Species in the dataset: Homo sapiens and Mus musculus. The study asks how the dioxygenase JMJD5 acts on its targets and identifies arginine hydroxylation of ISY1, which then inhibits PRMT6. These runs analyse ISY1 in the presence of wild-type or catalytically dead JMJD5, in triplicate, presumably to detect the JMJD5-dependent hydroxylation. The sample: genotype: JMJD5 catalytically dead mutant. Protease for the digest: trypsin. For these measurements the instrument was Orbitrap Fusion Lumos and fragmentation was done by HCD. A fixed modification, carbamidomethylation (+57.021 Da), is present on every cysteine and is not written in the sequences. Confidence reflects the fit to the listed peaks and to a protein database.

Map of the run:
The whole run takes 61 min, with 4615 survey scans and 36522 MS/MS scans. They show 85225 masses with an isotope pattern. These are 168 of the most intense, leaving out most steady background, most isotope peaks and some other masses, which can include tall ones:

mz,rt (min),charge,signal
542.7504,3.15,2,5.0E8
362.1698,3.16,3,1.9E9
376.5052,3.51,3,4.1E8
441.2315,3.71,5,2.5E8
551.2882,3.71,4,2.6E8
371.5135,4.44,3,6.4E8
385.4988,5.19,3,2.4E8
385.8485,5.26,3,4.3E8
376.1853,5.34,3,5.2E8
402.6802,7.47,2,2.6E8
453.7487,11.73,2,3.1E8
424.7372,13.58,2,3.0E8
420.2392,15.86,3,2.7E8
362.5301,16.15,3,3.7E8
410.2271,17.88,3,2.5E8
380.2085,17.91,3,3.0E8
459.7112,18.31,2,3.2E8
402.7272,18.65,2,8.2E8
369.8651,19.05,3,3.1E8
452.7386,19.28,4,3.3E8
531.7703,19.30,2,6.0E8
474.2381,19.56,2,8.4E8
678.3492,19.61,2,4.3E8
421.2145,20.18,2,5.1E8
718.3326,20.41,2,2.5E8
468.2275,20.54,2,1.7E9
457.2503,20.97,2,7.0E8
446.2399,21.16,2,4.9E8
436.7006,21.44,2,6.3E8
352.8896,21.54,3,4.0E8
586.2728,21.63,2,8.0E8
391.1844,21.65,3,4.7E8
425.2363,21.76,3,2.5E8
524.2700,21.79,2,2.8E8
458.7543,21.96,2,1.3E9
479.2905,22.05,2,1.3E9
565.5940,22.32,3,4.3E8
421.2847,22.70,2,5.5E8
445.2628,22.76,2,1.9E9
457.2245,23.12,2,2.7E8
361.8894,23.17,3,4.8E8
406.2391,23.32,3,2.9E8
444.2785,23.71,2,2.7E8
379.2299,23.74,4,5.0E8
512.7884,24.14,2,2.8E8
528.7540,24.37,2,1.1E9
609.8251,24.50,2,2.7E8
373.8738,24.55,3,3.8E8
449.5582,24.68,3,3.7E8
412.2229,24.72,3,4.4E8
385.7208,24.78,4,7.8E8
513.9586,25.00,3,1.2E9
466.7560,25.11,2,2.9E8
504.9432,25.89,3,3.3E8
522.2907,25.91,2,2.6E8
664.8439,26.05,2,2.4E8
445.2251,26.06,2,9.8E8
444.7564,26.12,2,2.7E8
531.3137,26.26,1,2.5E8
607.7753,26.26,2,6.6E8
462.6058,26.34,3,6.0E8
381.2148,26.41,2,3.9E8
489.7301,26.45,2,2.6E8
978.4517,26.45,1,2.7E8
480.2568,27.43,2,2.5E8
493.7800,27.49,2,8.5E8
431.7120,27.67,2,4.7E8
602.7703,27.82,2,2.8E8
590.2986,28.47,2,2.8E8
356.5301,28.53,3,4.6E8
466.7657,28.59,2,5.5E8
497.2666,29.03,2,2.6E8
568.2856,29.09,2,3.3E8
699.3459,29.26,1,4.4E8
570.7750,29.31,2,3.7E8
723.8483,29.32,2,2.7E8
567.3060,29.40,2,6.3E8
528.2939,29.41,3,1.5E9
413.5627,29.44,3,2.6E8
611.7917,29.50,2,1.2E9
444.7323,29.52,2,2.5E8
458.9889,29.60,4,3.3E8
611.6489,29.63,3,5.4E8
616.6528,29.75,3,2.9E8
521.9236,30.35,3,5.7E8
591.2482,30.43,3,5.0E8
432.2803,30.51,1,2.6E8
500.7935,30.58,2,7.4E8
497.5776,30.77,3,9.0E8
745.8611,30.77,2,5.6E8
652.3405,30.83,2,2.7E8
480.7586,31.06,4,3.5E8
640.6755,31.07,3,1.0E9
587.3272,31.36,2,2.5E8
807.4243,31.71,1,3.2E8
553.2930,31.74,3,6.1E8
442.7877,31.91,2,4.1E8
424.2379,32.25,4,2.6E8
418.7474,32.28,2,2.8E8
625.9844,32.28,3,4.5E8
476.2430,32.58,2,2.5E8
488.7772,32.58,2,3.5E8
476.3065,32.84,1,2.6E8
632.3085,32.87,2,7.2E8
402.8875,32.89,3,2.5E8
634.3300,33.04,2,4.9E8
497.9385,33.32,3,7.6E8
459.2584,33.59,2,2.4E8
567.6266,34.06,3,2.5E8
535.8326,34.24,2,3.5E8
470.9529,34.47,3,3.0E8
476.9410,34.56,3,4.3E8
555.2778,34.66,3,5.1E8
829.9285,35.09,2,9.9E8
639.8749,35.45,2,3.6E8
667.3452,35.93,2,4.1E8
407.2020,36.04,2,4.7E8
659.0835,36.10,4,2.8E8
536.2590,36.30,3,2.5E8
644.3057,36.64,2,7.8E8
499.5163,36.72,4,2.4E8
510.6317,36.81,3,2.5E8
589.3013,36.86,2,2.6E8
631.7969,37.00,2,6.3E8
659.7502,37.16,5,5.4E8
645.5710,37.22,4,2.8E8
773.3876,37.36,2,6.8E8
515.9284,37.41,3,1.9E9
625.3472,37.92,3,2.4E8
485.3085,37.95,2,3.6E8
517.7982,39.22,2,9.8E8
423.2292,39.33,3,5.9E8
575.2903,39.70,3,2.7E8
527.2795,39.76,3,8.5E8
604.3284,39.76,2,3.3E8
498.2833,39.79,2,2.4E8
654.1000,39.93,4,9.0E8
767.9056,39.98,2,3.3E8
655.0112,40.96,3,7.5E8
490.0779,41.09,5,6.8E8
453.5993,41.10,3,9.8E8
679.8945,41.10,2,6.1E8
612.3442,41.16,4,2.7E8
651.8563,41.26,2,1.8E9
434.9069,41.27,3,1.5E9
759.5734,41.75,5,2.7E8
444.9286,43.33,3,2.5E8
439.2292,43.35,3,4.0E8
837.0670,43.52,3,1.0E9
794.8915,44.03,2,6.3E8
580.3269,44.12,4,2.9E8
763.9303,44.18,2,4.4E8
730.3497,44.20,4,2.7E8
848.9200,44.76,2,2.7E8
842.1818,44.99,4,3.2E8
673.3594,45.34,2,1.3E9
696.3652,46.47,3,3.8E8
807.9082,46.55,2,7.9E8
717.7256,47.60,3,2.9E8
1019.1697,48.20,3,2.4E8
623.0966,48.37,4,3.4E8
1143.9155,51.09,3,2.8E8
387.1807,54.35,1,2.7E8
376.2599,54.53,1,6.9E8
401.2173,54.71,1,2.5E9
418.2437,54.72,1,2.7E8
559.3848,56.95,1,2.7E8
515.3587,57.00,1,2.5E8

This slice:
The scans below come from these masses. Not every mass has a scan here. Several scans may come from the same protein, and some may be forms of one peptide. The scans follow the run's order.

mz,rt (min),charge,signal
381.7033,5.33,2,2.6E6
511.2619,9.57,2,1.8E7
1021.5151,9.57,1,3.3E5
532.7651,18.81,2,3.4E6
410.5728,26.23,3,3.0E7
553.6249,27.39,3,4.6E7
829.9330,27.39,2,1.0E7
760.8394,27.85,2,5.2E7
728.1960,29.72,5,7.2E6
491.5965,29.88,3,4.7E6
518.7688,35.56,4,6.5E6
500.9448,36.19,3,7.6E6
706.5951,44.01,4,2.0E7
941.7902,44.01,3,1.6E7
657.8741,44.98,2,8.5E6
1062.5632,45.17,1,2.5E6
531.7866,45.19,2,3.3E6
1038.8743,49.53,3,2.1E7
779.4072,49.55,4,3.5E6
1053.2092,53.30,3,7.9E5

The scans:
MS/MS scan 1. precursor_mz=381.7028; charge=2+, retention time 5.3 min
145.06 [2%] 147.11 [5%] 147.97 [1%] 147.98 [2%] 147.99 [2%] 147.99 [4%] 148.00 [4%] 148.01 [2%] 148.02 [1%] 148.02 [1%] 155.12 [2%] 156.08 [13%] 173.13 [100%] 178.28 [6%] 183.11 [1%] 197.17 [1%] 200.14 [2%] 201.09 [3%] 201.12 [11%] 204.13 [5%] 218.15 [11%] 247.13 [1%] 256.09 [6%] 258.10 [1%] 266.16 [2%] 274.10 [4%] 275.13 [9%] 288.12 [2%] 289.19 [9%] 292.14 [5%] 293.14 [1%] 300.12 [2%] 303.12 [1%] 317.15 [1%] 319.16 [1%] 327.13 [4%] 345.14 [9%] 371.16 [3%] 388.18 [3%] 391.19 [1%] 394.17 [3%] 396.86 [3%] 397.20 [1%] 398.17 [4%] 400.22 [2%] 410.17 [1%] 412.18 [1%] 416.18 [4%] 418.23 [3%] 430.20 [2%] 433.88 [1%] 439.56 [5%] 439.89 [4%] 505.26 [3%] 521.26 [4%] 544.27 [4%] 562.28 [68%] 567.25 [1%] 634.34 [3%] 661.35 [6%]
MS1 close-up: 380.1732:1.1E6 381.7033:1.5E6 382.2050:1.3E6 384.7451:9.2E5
Fragment assignments: 147.11 is y1 +K | 218.15 is y2 +A | 289.19 is y3 +A | 418.23 is y4 +E | 505.26 is y5 +S | 562.28 is y6 +G | 661.35 is y7 +V | 201.12 is b2 +TV | 200.14 is y2-H2O | 400.22 is y4-H2O | 544.27 is y6-H2O | 183.11 is b2-H2O | 173.13 is a2 | 145.06 is int GS | 201.09 is int EA | 256.09 is int GSE-H2O | 274.10 is int GSE | 288.12 is int SEA | 345.14 is int GSEA
Shortlist: {"TVGSEAAK": "99%"}
Protein: Little elongation complex subunit 2 (ICE2, Q659A1)

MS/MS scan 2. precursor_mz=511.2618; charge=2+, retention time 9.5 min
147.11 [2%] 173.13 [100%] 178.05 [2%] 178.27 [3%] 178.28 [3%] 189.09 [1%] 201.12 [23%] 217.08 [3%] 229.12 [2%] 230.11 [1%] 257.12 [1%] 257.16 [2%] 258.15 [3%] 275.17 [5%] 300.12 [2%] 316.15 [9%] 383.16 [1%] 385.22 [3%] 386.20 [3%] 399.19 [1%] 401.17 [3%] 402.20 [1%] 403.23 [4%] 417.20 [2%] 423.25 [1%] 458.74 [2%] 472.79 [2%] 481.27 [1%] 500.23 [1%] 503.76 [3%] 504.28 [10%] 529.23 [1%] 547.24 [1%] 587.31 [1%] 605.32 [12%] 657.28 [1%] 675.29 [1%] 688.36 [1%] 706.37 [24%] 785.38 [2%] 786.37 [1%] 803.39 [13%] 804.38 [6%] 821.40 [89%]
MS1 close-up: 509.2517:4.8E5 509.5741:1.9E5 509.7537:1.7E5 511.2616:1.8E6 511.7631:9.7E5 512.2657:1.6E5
Fragment assignments: 147.11 is y1 +K | 275.17 is y2 +Q | 403.23 is y3 +Q | 504.28 is y4 +T | 605.32 is y5 +T | 706.37 is y6 +T | 821.40 is y7 +D | 201.12 is b2 +SL | 316.15 is b3 +D | 417.20 is b4 +T | 257.16 is y2-H2O | 258.15 is y2-NH3 | 385.22 is y3-H2O | 386.20 is y3-NH3 | 587.31 is y5-H2O | 688.36 is y6-H2O | 803.39 is y7-H2O | 804.38 is y7-NH3 | 402.20 is y7-H2O++ | 458.74 is y8-H2O++ | 399.19 is b4-H2O | 500.23 is b5-H2O | 173.13 is a2 | 189.09 is int DT-CO | 217.08 is int DT | 229.12 is int LD | 230.11 is int TQ | 257.12 is int QQ
Shortlist: {"SLDTTTQQK": "99%"}
Protein: Little elongation complex subunit 2 (ICE2, Q659A1)

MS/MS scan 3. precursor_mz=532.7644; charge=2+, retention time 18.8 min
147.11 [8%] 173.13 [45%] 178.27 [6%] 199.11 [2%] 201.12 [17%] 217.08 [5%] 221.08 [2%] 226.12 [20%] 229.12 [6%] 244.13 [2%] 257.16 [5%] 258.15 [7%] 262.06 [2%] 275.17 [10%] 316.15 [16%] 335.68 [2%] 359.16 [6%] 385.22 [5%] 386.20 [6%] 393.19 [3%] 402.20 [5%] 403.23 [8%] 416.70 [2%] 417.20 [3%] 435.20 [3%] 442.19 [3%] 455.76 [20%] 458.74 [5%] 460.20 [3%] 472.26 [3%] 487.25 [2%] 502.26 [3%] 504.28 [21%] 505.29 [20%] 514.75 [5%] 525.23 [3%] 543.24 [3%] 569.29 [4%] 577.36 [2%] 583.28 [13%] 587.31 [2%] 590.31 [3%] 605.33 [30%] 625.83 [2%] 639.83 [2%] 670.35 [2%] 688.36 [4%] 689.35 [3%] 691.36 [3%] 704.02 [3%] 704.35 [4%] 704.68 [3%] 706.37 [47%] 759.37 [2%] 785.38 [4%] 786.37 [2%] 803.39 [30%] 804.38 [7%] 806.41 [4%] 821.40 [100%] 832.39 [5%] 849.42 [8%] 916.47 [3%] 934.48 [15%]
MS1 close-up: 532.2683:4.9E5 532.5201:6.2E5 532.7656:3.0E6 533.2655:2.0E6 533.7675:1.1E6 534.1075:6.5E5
Compared with scan 2, the neutral mass is about 43.01 Da heavier. The peaks in common include that scan's y1, y2, y3, y4, y5, y6 and y7. Shifted by that mass: that scan's b2 to 244.13, b3 to 359.16, b4 to 460.20.
Fragment assignments: 147.11 is y1 +K | 275.17 is y2 +Q | 403.23 is y3 +Q | 504.28 is y4 +T | 605.33 is y5 +T | 706.37 is y6 +T | 821.40 is y7 +D | 934.48 is y8 +L | 244.13 is b2 +[+43.0058]-SL | 359.16 is b3 +D | 460.20 is b4 +T | 257.16 is y2-H2O | 258.15 is y2-NH3 | 385.22 is y3-H2O | 386.20 is y3-NH3 | 487.25 is y4-NH3 | 587.31 is y5-H2O | 688.36 is y6-H2O | 689.35 is y6-NH3 | 803.39 is y7-H2O | 804.38 is y7-NH3 | 402.20 is y7-H2O++ | 916.47 is y8-H2O | 458.74 is y8-H2O++ | 226.12 is b2-H2O | 442.19 is b4-H2O | 543.24 is b5-H2O | 201.12 is int LD-CO | 217.08 is int DT | 229.12 is int LD
Shortlist: {"[+43.0058]-SLDTTTQQK": "90%"}
Protein: Little elongation complex subunit 2 (ICE2, Q659A1)

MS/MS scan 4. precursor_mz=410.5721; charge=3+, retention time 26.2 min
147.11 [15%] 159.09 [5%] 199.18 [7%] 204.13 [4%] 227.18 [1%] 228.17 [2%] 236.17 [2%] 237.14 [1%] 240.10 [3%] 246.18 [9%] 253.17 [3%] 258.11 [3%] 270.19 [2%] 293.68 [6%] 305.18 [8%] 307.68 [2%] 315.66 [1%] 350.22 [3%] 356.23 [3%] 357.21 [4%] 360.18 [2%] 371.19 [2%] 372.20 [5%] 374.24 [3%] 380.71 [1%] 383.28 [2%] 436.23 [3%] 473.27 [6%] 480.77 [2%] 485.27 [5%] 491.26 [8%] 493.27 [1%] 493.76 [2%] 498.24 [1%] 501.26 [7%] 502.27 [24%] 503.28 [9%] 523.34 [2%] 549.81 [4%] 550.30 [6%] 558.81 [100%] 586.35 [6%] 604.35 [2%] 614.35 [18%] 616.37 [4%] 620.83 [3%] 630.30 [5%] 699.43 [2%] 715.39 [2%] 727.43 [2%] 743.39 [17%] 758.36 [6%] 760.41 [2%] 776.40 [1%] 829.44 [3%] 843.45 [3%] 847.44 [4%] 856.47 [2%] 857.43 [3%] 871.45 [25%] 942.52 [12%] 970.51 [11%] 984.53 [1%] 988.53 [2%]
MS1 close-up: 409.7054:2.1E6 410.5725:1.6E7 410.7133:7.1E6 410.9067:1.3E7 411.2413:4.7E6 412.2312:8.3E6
Fragment assignments: 147.11 is y1 +K | 246.18 is y2 +V | 374.24 is y3 +Q | 503.28 is y4 +E | 616.37 is y5 +I | 776.40 is y6 +C | 847.44 is y7 +A | 502.27 is y8++ +R | 558.81 is y9++ +L | 227.18 is b2 +IL | 383.28 is b3 +R | 614.35 is b5 +AC | 307.68 is b5++ | 727.43 is b6 +I | 856.47 is b7 +E | 984.53 is b8 +Q | 228.17 is y2-H2O | 356.23 is y3-H2O | 357.21 is y3-NH3 | 485.27 is y4-H2O | 493.27 is y8-H2O++ | 493.76 is y8-NH3++ | 549.81 is y9-H2O++ | 550.30 is y9-NH3++ | 199.18 is a2 | 586.35 is a5 | 699.43 is a6 | 240.10 is int EQ-H2O | 258.11 is int EQ | 270.19 is int LR | 371.19 is int IEQ | 501.26 is int LRAC
Shortlist: {"ILRACIEQVK": "75%", "LLRACIEQVK": "25%"}
Leucine and isoleucine cannot be told apart here.
Protein: Little elongation complex subunit 2 (ICE2, Q659A1)

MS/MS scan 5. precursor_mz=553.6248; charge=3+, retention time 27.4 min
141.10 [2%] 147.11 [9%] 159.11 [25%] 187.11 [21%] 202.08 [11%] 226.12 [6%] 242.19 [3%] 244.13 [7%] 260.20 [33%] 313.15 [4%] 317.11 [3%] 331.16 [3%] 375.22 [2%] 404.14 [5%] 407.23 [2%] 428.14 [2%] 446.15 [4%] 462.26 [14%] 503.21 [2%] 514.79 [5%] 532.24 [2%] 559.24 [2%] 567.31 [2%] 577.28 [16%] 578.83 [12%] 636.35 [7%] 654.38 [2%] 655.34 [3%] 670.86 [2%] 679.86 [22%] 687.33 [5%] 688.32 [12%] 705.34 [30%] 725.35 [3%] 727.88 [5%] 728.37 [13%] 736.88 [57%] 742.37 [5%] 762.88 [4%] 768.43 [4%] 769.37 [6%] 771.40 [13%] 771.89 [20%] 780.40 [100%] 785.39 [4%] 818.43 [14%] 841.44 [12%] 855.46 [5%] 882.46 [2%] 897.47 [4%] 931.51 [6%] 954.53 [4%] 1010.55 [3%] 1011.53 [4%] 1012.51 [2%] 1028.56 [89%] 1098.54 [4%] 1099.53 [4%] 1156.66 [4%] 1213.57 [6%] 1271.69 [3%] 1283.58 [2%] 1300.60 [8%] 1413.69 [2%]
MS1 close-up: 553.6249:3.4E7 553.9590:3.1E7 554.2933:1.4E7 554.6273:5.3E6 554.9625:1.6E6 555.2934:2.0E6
Fragment assignments: 147.11 is y1 +K | 260.20 is y2 +L | 375.22 is y3 +D | 462.26 is y4 +S | 577.28 is y5 +D | 705.34 is y6 +Q | 818.43 is y7 +I | 931.51 is y8 +L | 1028.56 is y9 +P | 514.79 is y9++ | 1156.66 is y10 +K | 578.83 is y10++ | 1271.69 is y11 +D | 636.35 is y11++ | 679.86 is y12++ +S | 736.88 is y13++ +N | 780.40 is y14++ +S | 187.11 is b2 +VS | 503.21 is b5 +NSD | 841.44 is b8 +KPL | 954.53 is b9 +I | 242.19 is y2-H2O | 687.33 is y6-H2O | 688.32 is y6-NH3 | 1010.55 is y9-H2O | 1011.53 is y9-NH3 | 670.86 is y12-H2O++ | 727.88 is y13-H2O++ | 728.37 is y13-NH3++ | 771.40 is y14-H2O++ | 771.89 is y14-NH3++ | 159.11 is a2 | 202.08 is int SN | 244.13 is int DK | 313.15 is int SDK-H2O | 317.11 is int NSD | 331.16 is int SDK | 404.14 is int SNSD | 446.15 is int QDSD | 567.31 is int PLIQD
Shortlist: {"VSNSDKPLIQDSDLK": "99%"}
Protein: Little elongation complex subunit 2 (ICE2, Q659A1)

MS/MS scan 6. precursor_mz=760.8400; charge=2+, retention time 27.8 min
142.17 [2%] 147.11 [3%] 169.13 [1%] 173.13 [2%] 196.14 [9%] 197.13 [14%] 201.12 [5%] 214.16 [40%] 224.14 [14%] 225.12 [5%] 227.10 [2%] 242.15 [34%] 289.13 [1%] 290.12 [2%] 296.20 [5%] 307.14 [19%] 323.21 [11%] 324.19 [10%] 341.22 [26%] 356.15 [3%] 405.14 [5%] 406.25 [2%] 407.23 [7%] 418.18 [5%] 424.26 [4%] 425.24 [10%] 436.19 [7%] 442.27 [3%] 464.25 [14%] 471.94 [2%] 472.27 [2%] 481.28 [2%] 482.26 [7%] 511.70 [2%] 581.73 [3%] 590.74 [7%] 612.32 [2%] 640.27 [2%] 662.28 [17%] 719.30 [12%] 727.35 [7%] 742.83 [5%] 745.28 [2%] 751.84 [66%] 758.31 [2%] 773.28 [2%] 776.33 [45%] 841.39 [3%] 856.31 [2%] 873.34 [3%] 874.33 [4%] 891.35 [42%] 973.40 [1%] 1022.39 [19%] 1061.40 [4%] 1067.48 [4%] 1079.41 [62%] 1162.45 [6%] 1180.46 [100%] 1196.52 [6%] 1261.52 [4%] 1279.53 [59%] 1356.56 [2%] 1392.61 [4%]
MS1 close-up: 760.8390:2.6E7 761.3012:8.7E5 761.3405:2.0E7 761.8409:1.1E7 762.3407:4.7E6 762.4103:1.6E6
Fragment assignments: 147.11 is y1 +K | 307.14 is y2 +C | 436.19 is y3 +E | 662.28 is y5 +PE | 719.30 is y6 +G | 776.33 is y7 +G | 891.35 is y8 +D | 1022.39 is y9 +M | 511.70 is y9++ | 1079.41 is y10 +G | 1180.46 is y11 +T | 590.74 is y11++ | 1279.53 is y12 +V | 640.27 is y12++ | 1392.61 is y13 +L | 242.15 is b2 +QL | 341.22 is b3 +V | 442.27 is b4 +T | 289.13 is y2-H2O | 290.12 is y2-NH3 | 418.18 is y3-H2O | 758.31 is y7-H2O | 873.34 is y8-H2O | 874.33 is y8-NH3 | 1061.40 is y10-H2O | 1162.45 is y11-H2O | 581.73 is y11-H2O++ | 1261.52 is y12-H2O | 224.14 is b2-H2O | 225.12 is b2-NH3 | 323.21 is b3-H2O | 324.19 is b3-NH3 | 424.26 is b4-H2O | 425.24 is b4-NH3 | 481.28 is b5-H2O | 482.26 is b5-NH3 | 612.32 is b6-H2O | 727.35 is b7-H2O | 841.39 is b9-H2O | 1067.48 is b11-H2O | 1196.52 is b12-H2O | 1356.56 is b13-H2O | 214.16 is a2 | 751.84 is prec-H2O++ | 173.13 is int VT-CO | 201.12 is int VT | 227.10 is int PE | 356.15 is int PEE | 405.14 is int TGMD
Shortlist: {"QLVTGMDGGPEECK": "99%"}
Protein: Little elongation complex subunit 2 (ICE2, Q659A1)

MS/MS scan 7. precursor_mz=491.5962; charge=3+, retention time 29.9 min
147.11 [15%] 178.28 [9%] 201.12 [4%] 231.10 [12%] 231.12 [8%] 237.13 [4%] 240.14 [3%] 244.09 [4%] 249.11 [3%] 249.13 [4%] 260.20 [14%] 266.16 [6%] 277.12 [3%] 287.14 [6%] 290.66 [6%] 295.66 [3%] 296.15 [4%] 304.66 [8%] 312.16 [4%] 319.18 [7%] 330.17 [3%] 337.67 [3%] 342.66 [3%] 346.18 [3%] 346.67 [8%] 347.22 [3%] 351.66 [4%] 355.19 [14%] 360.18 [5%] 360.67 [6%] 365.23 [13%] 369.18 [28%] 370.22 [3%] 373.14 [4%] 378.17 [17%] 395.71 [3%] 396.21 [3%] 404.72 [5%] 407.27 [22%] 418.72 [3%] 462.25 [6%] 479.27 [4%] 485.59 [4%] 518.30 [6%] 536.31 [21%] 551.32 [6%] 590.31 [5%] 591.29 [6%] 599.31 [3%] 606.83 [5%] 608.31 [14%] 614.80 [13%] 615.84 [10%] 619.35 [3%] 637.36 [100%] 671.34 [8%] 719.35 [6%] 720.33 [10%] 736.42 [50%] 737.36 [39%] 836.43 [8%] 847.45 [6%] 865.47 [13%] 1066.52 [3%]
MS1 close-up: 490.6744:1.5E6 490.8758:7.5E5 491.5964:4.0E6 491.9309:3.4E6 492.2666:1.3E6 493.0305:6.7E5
Fragment assignments: 147.11 is y1 +K | 260.20 is y2 +L | 407.27 is y3 +F | 536.31 is y4 +E | 637.36 is y5 +T | 319.18 is y5++ | 736.42 is y6 +V | 865.47 is y7 +E | 266.16 is b2 +KH | 365.23 is b3 +V | 479.27 is b4 +N | 240.14 is b4++ | 608.31 is b5 +E | 304.66 is b5++ | 737.36 is b6 +E | 369.18 is b6++ | 836.43 is b7 +V | 418.72 is b7++ | 1066.52 is b9 +TE | 518.30 is y4-H2O | 619.35 is y5-H2O | 847.45 is y7-H2O | 249.13 is b2-NH3 | 347.22 is b3-H2O | 462.25 is b4-NH3 | 590.31 is b5-H2O | 591.29 is b5-NH3 | 295.66 is b5-H2O++ | 296.15 is b5-NH3++ | 719.35 is b6-H2O | 720.33 is b6-NH3 | 360.18 is b6-H2O++ | 360.67 is b6-NH3++ | 485.59 is prec-H2O+++ | 201.12 is int VT | 231.10 is int TE | 237.13 is int HV | 244.09 is int NE | 277.12 is int EF | 312.16 is int EVT-H2O | 330.17 is int EVT | 373.14 is int NEE | 378.17 is int TEF
Shortlist: {"KHVNEEVTEFLK": "99%"}
Protein: Little elongation complex subunit 2 (ICE2, Q659A1)

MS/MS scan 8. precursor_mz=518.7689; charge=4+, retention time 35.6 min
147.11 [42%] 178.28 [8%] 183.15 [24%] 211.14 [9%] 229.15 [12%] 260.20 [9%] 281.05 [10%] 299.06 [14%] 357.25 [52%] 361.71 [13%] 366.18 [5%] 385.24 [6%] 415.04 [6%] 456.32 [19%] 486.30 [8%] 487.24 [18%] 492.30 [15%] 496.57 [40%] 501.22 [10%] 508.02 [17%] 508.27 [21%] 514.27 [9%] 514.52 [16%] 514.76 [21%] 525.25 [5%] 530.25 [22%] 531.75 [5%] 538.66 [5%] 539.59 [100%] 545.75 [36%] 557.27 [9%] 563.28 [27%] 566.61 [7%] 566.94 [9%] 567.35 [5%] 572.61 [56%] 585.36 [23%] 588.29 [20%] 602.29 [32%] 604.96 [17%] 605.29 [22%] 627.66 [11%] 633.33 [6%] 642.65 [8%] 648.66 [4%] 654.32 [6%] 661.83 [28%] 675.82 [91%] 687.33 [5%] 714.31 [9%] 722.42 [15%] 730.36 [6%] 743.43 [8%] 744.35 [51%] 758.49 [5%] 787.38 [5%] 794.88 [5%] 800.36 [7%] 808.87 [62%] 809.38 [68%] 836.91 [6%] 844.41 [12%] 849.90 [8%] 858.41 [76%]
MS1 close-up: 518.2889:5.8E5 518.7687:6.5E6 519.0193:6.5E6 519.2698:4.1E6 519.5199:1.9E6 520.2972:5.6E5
Fragment assignments: 147.11 is y1 +K | 260.20 is y2 +L | 357.25 is y3 +P | 456.32 is y4 +V | 585.36 is y5 +E | 722.42 is y6 +H | 361.71 is y6++ | 545.75 is b8++ | 602.29 is b9++ +I | 675.82 is b10++ +F | 744.35 is b11++ +H | 496.57 is b11+++ | 808.87 is b12++ +E | 539.59 is b12+++ | 858.41 is b13++ +V | 572.61 is b13+++ | 604.96 is b14+++ +P | 642.65 is b15+++ +L | 567.35 is y5-H2O | 800.36 is b12-NH3++ | 849.90 is b13-NH3++ | 514.27 is prec-H2O++++ | 514.52 is prec-NH3++++ | 183.15 is int PL-CO | 211.14 is int PL | 366.18 is int HEV | 514.76 is prec-NH3++++ iso1 | 605.29 is b14+++ iso1 | 809.38 is b12++ iso1
Shortlist: {"[+43.0058]-MTMRERNQIFHEVPLK": "60%"}
Protein: Little elongation complex subunit 2 (ICE2, Q659A1), if the peptide is right

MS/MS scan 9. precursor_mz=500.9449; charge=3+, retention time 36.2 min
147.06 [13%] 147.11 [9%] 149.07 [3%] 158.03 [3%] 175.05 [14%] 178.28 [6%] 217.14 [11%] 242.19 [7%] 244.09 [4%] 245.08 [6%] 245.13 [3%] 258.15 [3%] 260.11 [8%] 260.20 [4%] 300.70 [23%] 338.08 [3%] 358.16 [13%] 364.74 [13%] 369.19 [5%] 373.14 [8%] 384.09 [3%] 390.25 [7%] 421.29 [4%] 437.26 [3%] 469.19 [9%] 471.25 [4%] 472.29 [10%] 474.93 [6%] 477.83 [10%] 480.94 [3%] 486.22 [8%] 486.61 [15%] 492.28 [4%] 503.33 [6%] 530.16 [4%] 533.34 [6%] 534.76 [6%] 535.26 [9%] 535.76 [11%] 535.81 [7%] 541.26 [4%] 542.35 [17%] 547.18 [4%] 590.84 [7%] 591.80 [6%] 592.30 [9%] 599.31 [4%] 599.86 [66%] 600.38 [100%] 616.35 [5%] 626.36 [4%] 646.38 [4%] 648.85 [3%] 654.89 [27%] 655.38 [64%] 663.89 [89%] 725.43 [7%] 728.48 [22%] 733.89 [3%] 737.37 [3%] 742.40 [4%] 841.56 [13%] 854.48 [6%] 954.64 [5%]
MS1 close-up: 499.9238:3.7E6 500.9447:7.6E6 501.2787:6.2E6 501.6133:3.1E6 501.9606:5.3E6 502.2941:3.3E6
Fragment assignments: 147.11 is y1 +K | 390.25 is y3 +SR | 503.33 is y4 +I | 600.38 is y5 +P | 300.70 is y5++ | 728.48 is y6 +K | 364.74 is y6++ | 841.56 is y7 +L | 421.29 is y7++ | 954.64 is y8 +L | 477.83 is y8++ | 542.35 is y9++ +E | 599.86 is y10++ +D | 663.89 is y11++ +Q | 175.05 is b1 +[+43.0058]-M | 547.18 is b4 +QDE | 533.34 is y9-H2O++ | 654.89 is y11-H2O++ | 655.38 is y11-NH3++ | 530.16 is b4-NH3 | 147.06 is a1 | 242.19 is int LK | 244.09 is int QD | 245.08 is int DE | 358.16 is int DEL | 373.14 is int QDE | 471.25 is int DELL | 486.22 is int QDEL
Shortlist: {"[+43.0058]-MQDELLKPISRK": "90%"}
Protein: Little elongation complex subunit 2 (ICE2, Q659A1)

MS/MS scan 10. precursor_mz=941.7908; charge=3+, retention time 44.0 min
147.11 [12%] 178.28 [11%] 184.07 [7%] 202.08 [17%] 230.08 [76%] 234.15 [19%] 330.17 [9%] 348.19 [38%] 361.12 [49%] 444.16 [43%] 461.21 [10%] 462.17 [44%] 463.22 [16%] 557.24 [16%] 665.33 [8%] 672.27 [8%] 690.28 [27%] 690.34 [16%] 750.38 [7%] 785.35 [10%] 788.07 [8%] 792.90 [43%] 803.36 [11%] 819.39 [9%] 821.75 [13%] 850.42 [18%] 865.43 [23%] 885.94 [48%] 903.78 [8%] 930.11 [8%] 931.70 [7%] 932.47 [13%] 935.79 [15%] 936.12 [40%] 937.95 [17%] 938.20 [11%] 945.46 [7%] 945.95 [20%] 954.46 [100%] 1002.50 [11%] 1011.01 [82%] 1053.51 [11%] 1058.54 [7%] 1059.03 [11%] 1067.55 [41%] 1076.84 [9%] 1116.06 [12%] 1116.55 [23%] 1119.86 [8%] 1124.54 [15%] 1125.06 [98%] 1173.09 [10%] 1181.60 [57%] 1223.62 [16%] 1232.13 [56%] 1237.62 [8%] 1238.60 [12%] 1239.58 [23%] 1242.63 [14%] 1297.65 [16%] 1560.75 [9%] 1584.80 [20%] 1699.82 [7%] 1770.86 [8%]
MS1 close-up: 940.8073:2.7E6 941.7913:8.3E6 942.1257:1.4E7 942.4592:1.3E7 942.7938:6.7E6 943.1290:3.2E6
Fragment assignments: 147.11 is y1 +K | 234.15 is y2 +S | 348.19 is y3 +N | 463.22 is y4 +D | 690.34 is y6 +NL | 819.39 is y7 +E | 932.47 is y8 +L | 1242.63 is y11 +PNV | 1584.80 is y14 +GER | 792.90 is y14++ | 1699.82 is y15 +D | 850.42 is y15++ | 1770.86 is y16 +A | 885.94 is y16++ | 954.46 is y17++ +H | 1011.01 is y18++ +L | 1067.55 is y19++ +I | 1125.06 is y20++ +D | 1181.60 is y21++ +I | 1232.13 is y22++ +T | 821.75 is y22+++ | 1297.65 is y23++ +M | 865.43 is y23+++ | 903.78 is y24+++ +D | 230.08 is b2 +ND | 361.12 is b3 +M | 462.17 is b4 +T | 690.28 is b6 +ID | 803.36 is b7 +I | 1053.51 is b9 +LH | 1124.54 is b10 +A | 1238.60 is b22++ | 945.46 is y17-H2O++ | 945.95 is y17-NH3++ | 1002.50 is y18-NH3++ | 1058.54 is y19-H2O++ | 1059.03 is y19-NH3++ | 1116.06 is y20-H2O++ | 1116.55 is y20-NH3++ | 1173.09 is y21-NH3++ | 1223.62 is y22-NH3++ | 444.16 is b4-H2O | 557.24 is b5-H2O | 672.27 is b6-H2O | 785.35 is b7-H2O | 202.08 is a2 | 935.79 is prec-H2O+++ | 936.12 is prec-NH3+++ | 330.17 is int TID | 461.21 is int DMTI
Shortlist: {"NDMTIDILHADGERPNVLENLDNSK": "99%"}
Protein: Little elongation complex subunit 2 (ICE2, Q659A1)

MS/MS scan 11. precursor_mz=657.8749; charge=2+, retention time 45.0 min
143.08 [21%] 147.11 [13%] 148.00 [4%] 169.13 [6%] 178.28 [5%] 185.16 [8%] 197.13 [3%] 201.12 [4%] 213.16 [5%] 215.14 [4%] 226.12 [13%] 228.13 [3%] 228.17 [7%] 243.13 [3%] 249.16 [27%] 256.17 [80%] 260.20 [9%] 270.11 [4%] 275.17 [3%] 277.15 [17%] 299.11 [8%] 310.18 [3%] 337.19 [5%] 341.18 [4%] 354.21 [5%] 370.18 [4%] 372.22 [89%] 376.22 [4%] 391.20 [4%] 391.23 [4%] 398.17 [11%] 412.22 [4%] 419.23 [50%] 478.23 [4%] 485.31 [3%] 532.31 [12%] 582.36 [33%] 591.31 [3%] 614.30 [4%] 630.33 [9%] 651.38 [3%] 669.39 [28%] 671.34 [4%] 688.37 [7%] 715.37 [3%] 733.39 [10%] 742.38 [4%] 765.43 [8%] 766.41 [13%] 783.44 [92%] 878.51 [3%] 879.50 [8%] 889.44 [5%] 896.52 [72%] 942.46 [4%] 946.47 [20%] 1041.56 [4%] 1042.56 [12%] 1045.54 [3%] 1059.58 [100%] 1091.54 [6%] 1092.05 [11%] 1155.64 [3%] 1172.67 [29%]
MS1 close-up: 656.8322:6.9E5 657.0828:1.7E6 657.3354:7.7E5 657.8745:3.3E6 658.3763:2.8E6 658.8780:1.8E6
Fragment assignments: 147.11 is y1 +K | 275.17 is y2 +Q | 372.22 is y3 +P | 485.31 is y4 +L | 582.36 is y5 +P | 669.39 is y6 +S | 783.44 is y7 +N | 896.52 is y8 +I | 1059.58 is y9 +Y | 1172.67 is y10 +I | 143.08 is b1 +[+43.0058]-V | 256.17 is b2 +I | 419.23 is b3 +Y | 532.31 is b4 +I | 733.39 is b6 +NS | 354.21 is y3-H2O | 651.38 is y6-H2O | 765.43 is y7-H2O | 766.41 is y7-NH3 | 878.51 is y8-H2O | 879.50 is y8-NH3 | 1042.56 is y9-NH3 | 1155.64 is y10-NH3 | 228.17 is a2 | 391.23 is a3 | 226.12 is int PQ | 228.13 is int IN | 249.16 is int IY-CO | 277.15 is int IY | 391.20 is int YIN | 412.22 is int INSP | 478.23 is int YINS
Shortlist: {"[+43.0058]-VIYINSPLPQK": "90%"}
Protein: Little elongation complex subunit 2 (ICE2, Q659A1)

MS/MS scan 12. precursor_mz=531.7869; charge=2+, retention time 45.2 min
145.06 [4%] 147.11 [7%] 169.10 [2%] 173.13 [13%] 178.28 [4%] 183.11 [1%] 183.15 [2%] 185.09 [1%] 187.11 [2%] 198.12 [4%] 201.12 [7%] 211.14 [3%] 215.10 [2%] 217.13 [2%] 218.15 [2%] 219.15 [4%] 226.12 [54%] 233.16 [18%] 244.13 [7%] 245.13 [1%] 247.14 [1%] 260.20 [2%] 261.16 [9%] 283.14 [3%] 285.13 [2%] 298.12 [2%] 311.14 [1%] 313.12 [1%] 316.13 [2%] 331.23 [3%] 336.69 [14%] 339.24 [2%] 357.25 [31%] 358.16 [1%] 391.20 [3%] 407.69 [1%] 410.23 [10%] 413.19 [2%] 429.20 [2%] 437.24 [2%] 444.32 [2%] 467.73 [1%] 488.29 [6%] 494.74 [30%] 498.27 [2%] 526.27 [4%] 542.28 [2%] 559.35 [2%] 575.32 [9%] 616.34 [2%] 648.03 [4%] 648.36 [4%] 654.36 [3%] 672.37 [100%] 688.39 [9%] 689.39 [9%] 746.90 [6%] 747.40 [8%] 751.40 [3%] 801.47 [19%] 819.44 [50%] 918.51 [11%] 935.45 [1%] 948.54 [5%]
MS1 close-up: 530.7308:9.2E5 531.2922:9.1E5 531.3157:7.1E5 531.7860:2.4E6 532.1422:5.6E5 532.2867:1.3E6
Fragment assignments: 147.11 is y1 +K | 260.20 is y2 +I | 357.25 is y3 +P | 488.29 is y4 +M | 575.32 is y5 +S | 672.37 is y6 +P | 336.69 is y6++ | 819.44 is y7 +F | 410.23 is y7++ | 918.51 is y8 +V | 145.06 is b1 +[+43.0058]-T | 244.13 is b2 +V | 391.20 is b3 +F | 339.24 is y3-H2O | 654.36 is y6-H2O | 226.12 is b2-H2O | 183.15 is int PI-CO | 185.09 is int PS | 211.14 is int PI | 217.13 is int FP-CO | 219.15 is int VF-CO | 245.13 is int FP | 247.14 is int VF | 298.12 is int PSM-H2O | 316.13 is int PSM | 413.19 is int PSMP | 526.27 is int PSMPI
Shortlist: {"[+43.0058]-TVFPSMPIK": "90%"}
Protein: Little elongation complex subunit 2 (ICE2, Q659A1)

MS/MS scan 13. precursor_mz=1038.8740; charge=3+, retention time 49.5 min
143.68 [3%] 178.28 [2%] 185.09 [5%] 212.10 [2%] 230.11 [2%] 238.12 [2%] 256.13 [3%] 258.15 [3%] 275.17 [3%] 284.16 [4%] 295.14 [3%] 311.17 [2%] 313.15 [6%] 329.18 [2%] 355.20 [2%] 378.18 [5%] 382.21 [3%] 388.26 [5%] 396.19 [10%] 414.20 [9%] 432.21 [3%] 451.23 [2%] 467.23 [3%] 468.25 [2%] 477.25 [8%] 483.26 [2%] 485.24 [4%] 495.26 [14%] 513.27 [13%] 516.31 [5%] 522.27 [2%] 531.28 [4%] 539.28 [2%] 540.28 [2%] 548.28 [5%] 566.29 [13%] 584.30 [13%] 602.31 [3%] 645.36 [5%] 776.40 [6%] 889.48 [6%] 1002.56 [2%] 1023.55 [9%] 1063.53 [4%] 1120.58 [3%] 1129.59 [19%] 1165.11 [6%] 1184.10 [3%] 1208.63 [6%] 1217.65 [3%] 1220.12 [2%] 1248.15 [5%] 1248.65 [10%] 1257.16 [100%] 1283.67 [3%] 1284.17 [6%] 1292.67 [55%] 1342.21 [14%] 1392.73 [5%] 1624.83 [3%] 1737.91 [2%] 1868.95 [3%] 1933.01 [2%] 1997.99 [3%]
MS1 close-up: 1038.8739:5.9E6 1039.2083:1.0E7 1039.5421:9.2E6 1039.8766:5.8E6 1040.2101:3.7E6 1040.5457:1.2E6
Fragment assignments: 275.17 is y2 +QK | 388.26 is y3 +L | 516.31 is y4 +Q | 645.36 is y5 +E | 776.40 is y6 +M | 889.48 is y7 +L | 1002.56 is y8 +I | 1217.65 is y10 +SQ | 1933.01 is y17 | 1023.55 is y18++ +I | 1129.59 is y20++ +PD | 1165.11 is y21++ +A | 1208.63 is y22++ +S | 1257.16 is y23++ +P | 1292.67 is y24++ +A | 1342.21 is y25++ +V | 1392.73 is y26++ +T | 230.11 is b3 +AGT | 432.21 is b5 +TT | 531.28 is b6 +V | 602.31 is b7 +A | 258.15 is y2-NH3 | 1248.15 is y23-H2O++ | 1248.65 is y23-NH3++ | 1283.67 is y24-H2O++ | 1284.17 is y24-NH3++ | 212.10 is b3-H2O | 313.15 is b4-H2O | 414.20 is b5-H2O | 513.27 is b6-H2O | 584.30 is b7-H2O | 185.09 is int PS | 238.12 is int APS-H2O | 256.13 is int APS | 311.17 is int LSQ-H2O | 329.18 is int LSQ | 355.20 is int VAPS
Shortlist: {"AGTTTVAPSAPDISANSRSLSQILMEQLQK": "99%"}
Protein: Little elongation complex subunit 2 (ICE2, Q659A1)

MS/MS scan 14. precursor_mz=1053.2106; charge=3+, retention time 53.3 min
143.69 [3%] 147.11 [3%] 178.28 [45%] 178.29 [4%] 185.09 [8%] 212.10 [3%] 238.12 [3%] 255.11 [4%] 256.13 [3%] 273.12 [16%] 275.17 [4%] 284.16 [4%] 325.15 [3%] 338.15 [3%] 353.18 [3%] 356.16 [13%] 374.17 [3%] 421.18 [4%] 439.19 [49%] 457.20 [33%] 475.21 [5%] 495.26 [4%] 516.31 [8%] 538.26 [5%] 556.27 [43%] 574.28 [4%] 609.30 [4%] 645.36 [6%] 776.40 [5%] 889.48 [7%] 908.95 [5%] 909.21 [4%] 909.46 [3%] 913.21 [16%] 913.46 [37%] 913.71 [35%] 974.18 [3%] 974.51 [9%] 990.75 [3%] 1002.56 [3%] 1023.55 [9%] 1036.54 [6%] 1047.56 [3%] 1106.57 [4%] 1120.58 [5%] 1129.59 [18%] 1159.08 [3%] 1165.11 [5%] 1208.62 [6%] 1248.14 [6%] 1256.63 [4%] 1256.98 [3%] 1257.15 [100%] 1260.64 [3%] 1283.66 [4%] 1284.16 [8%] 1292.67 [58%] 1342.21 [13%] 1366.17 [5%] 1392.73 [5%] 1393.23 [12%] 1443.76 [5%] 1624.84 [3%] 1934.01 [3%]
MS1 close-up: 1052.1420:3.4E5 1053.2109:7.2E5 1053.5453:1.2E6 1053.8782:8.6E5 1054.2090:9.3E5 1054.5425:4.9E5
Relative to scan 13, this peptide measures about 43.01 Da heavier. Recurring here: scan 13's y8, y18++, y20++, y21++, y22++, y24++, y25++ and y26++. Shifted by that mass: scan 13's b3 to 273.12, b5 to 475.21, b6 to 574.28.
Fragment assignments: 147.11 is y1 +K | 275.17 is y2 +Q | 516.31 is y4 +QL | 645.36 is y5 +E | 776.40 is y6 +M | 889.48 is y7 +L | 1002.56 is y8 +I | 1023.55 is y18++ | 1129.59 is y20++ +PD | 1165.11 is y21++ +A | 1208.62 is y22++ +S | 1292.67 is y24++ +AP | 1342.21 is y25++ +V | 1392.73 is y26++ +T | 273.12 is b3 +[+43.0058]-AGT | 374.17 is b4 +T | 475.21 is b5 +T | 574.28 is b6 +V | 1120.58 is y20-H2O++ | 1283.66 is y24-H2O++ | 1284.16 is y24-NH3++ | 255.11 is b3-H2O | 356.16 is b4-H2O | 457.20 is b5-H2O | 556.27 is b6-H2O | 185.09 is int PS | 238.12 is int APS-H2O | 256.13 is int APS | 353.18 is int PSAP | 1393.23 is y26++ iso1
Shortlist: {"[+43.0058]-AGTTTVAPSAPDISANSRSLSQILMEQLQK": "85%"}
Protein: Little elongation complex subunit 2 (ICE2, Q659A1)

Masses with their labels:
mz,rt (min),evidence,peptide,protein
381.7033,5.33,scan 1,TVGSEAAK,ICE2
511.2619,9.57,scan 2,SLDTTTQQK,ICE2
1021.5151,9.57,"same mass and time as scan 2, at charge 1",SLDTTTQQK,ICE2
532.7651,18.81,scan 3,[+43.0058]-SLDTTTQQK,ICE2
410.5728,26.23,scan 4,ILRACIEQVK (I or L uncertain),ICE2
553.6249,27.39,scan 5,VSNSDKPLIQDSDLK,ICE2
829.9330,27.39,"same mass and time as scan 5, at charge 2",VSNSDKPLIQDSDLK,ICE2
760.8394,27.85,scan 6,QLVTGMDGGPEECK,ICE2
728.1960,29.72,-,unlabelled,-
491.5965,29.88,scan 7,KHVNEEVTEFLK,ICE2
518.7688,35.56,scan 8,[+43.0058]-MTMRERNQIFHEVPLK (uncertain),"ICE2, if the peptide is right"
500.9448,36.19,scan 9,[+43.0058]-MQDELLKPISRK,ICE2
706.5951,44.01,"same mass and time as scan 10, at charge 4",NDMTIDILHADGERPNVLENLDNSK,ICE2
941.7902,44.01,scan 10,NDMTIDILHADGERPNVLENLDNSK,ICE2
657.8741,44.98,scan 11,[+43.0058]-VIYINSPLPQK,ICE2
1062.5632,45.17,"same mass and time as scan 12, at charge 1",[+43.0058]-TVFPSMPIK,ICE2
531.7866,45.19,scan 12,[+43.0058]-TVFPSMPIK,ICE2
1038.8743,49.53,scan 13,AGTTTVAPSAPDISANSRSLSQILMEQLQK,ICE2
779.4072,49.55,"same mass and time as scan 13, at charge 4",AGTTTVAPSAPDISANSRSLSQILMEQLQK,ICE2
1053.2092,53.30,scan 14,[+43.0058]-AGTTTVAPSAPDISANSRSLSQILMEQLQK,ICE2

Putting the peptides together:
- Scans 1, 2, 3, 4, 5, 6, 7, 9, 10, 11, 12, 13 and 14: 11 peptides of Little elongation complex subunit 2 (ICE2, Q659A1). These scans cover residues 140-151, 178-187, 230-238, 321-331, 437-466, 469-482, 495-509, 528-552, 555-562, 651-662 and 932-940 of its 982 residues. Scan 8 may belong here too.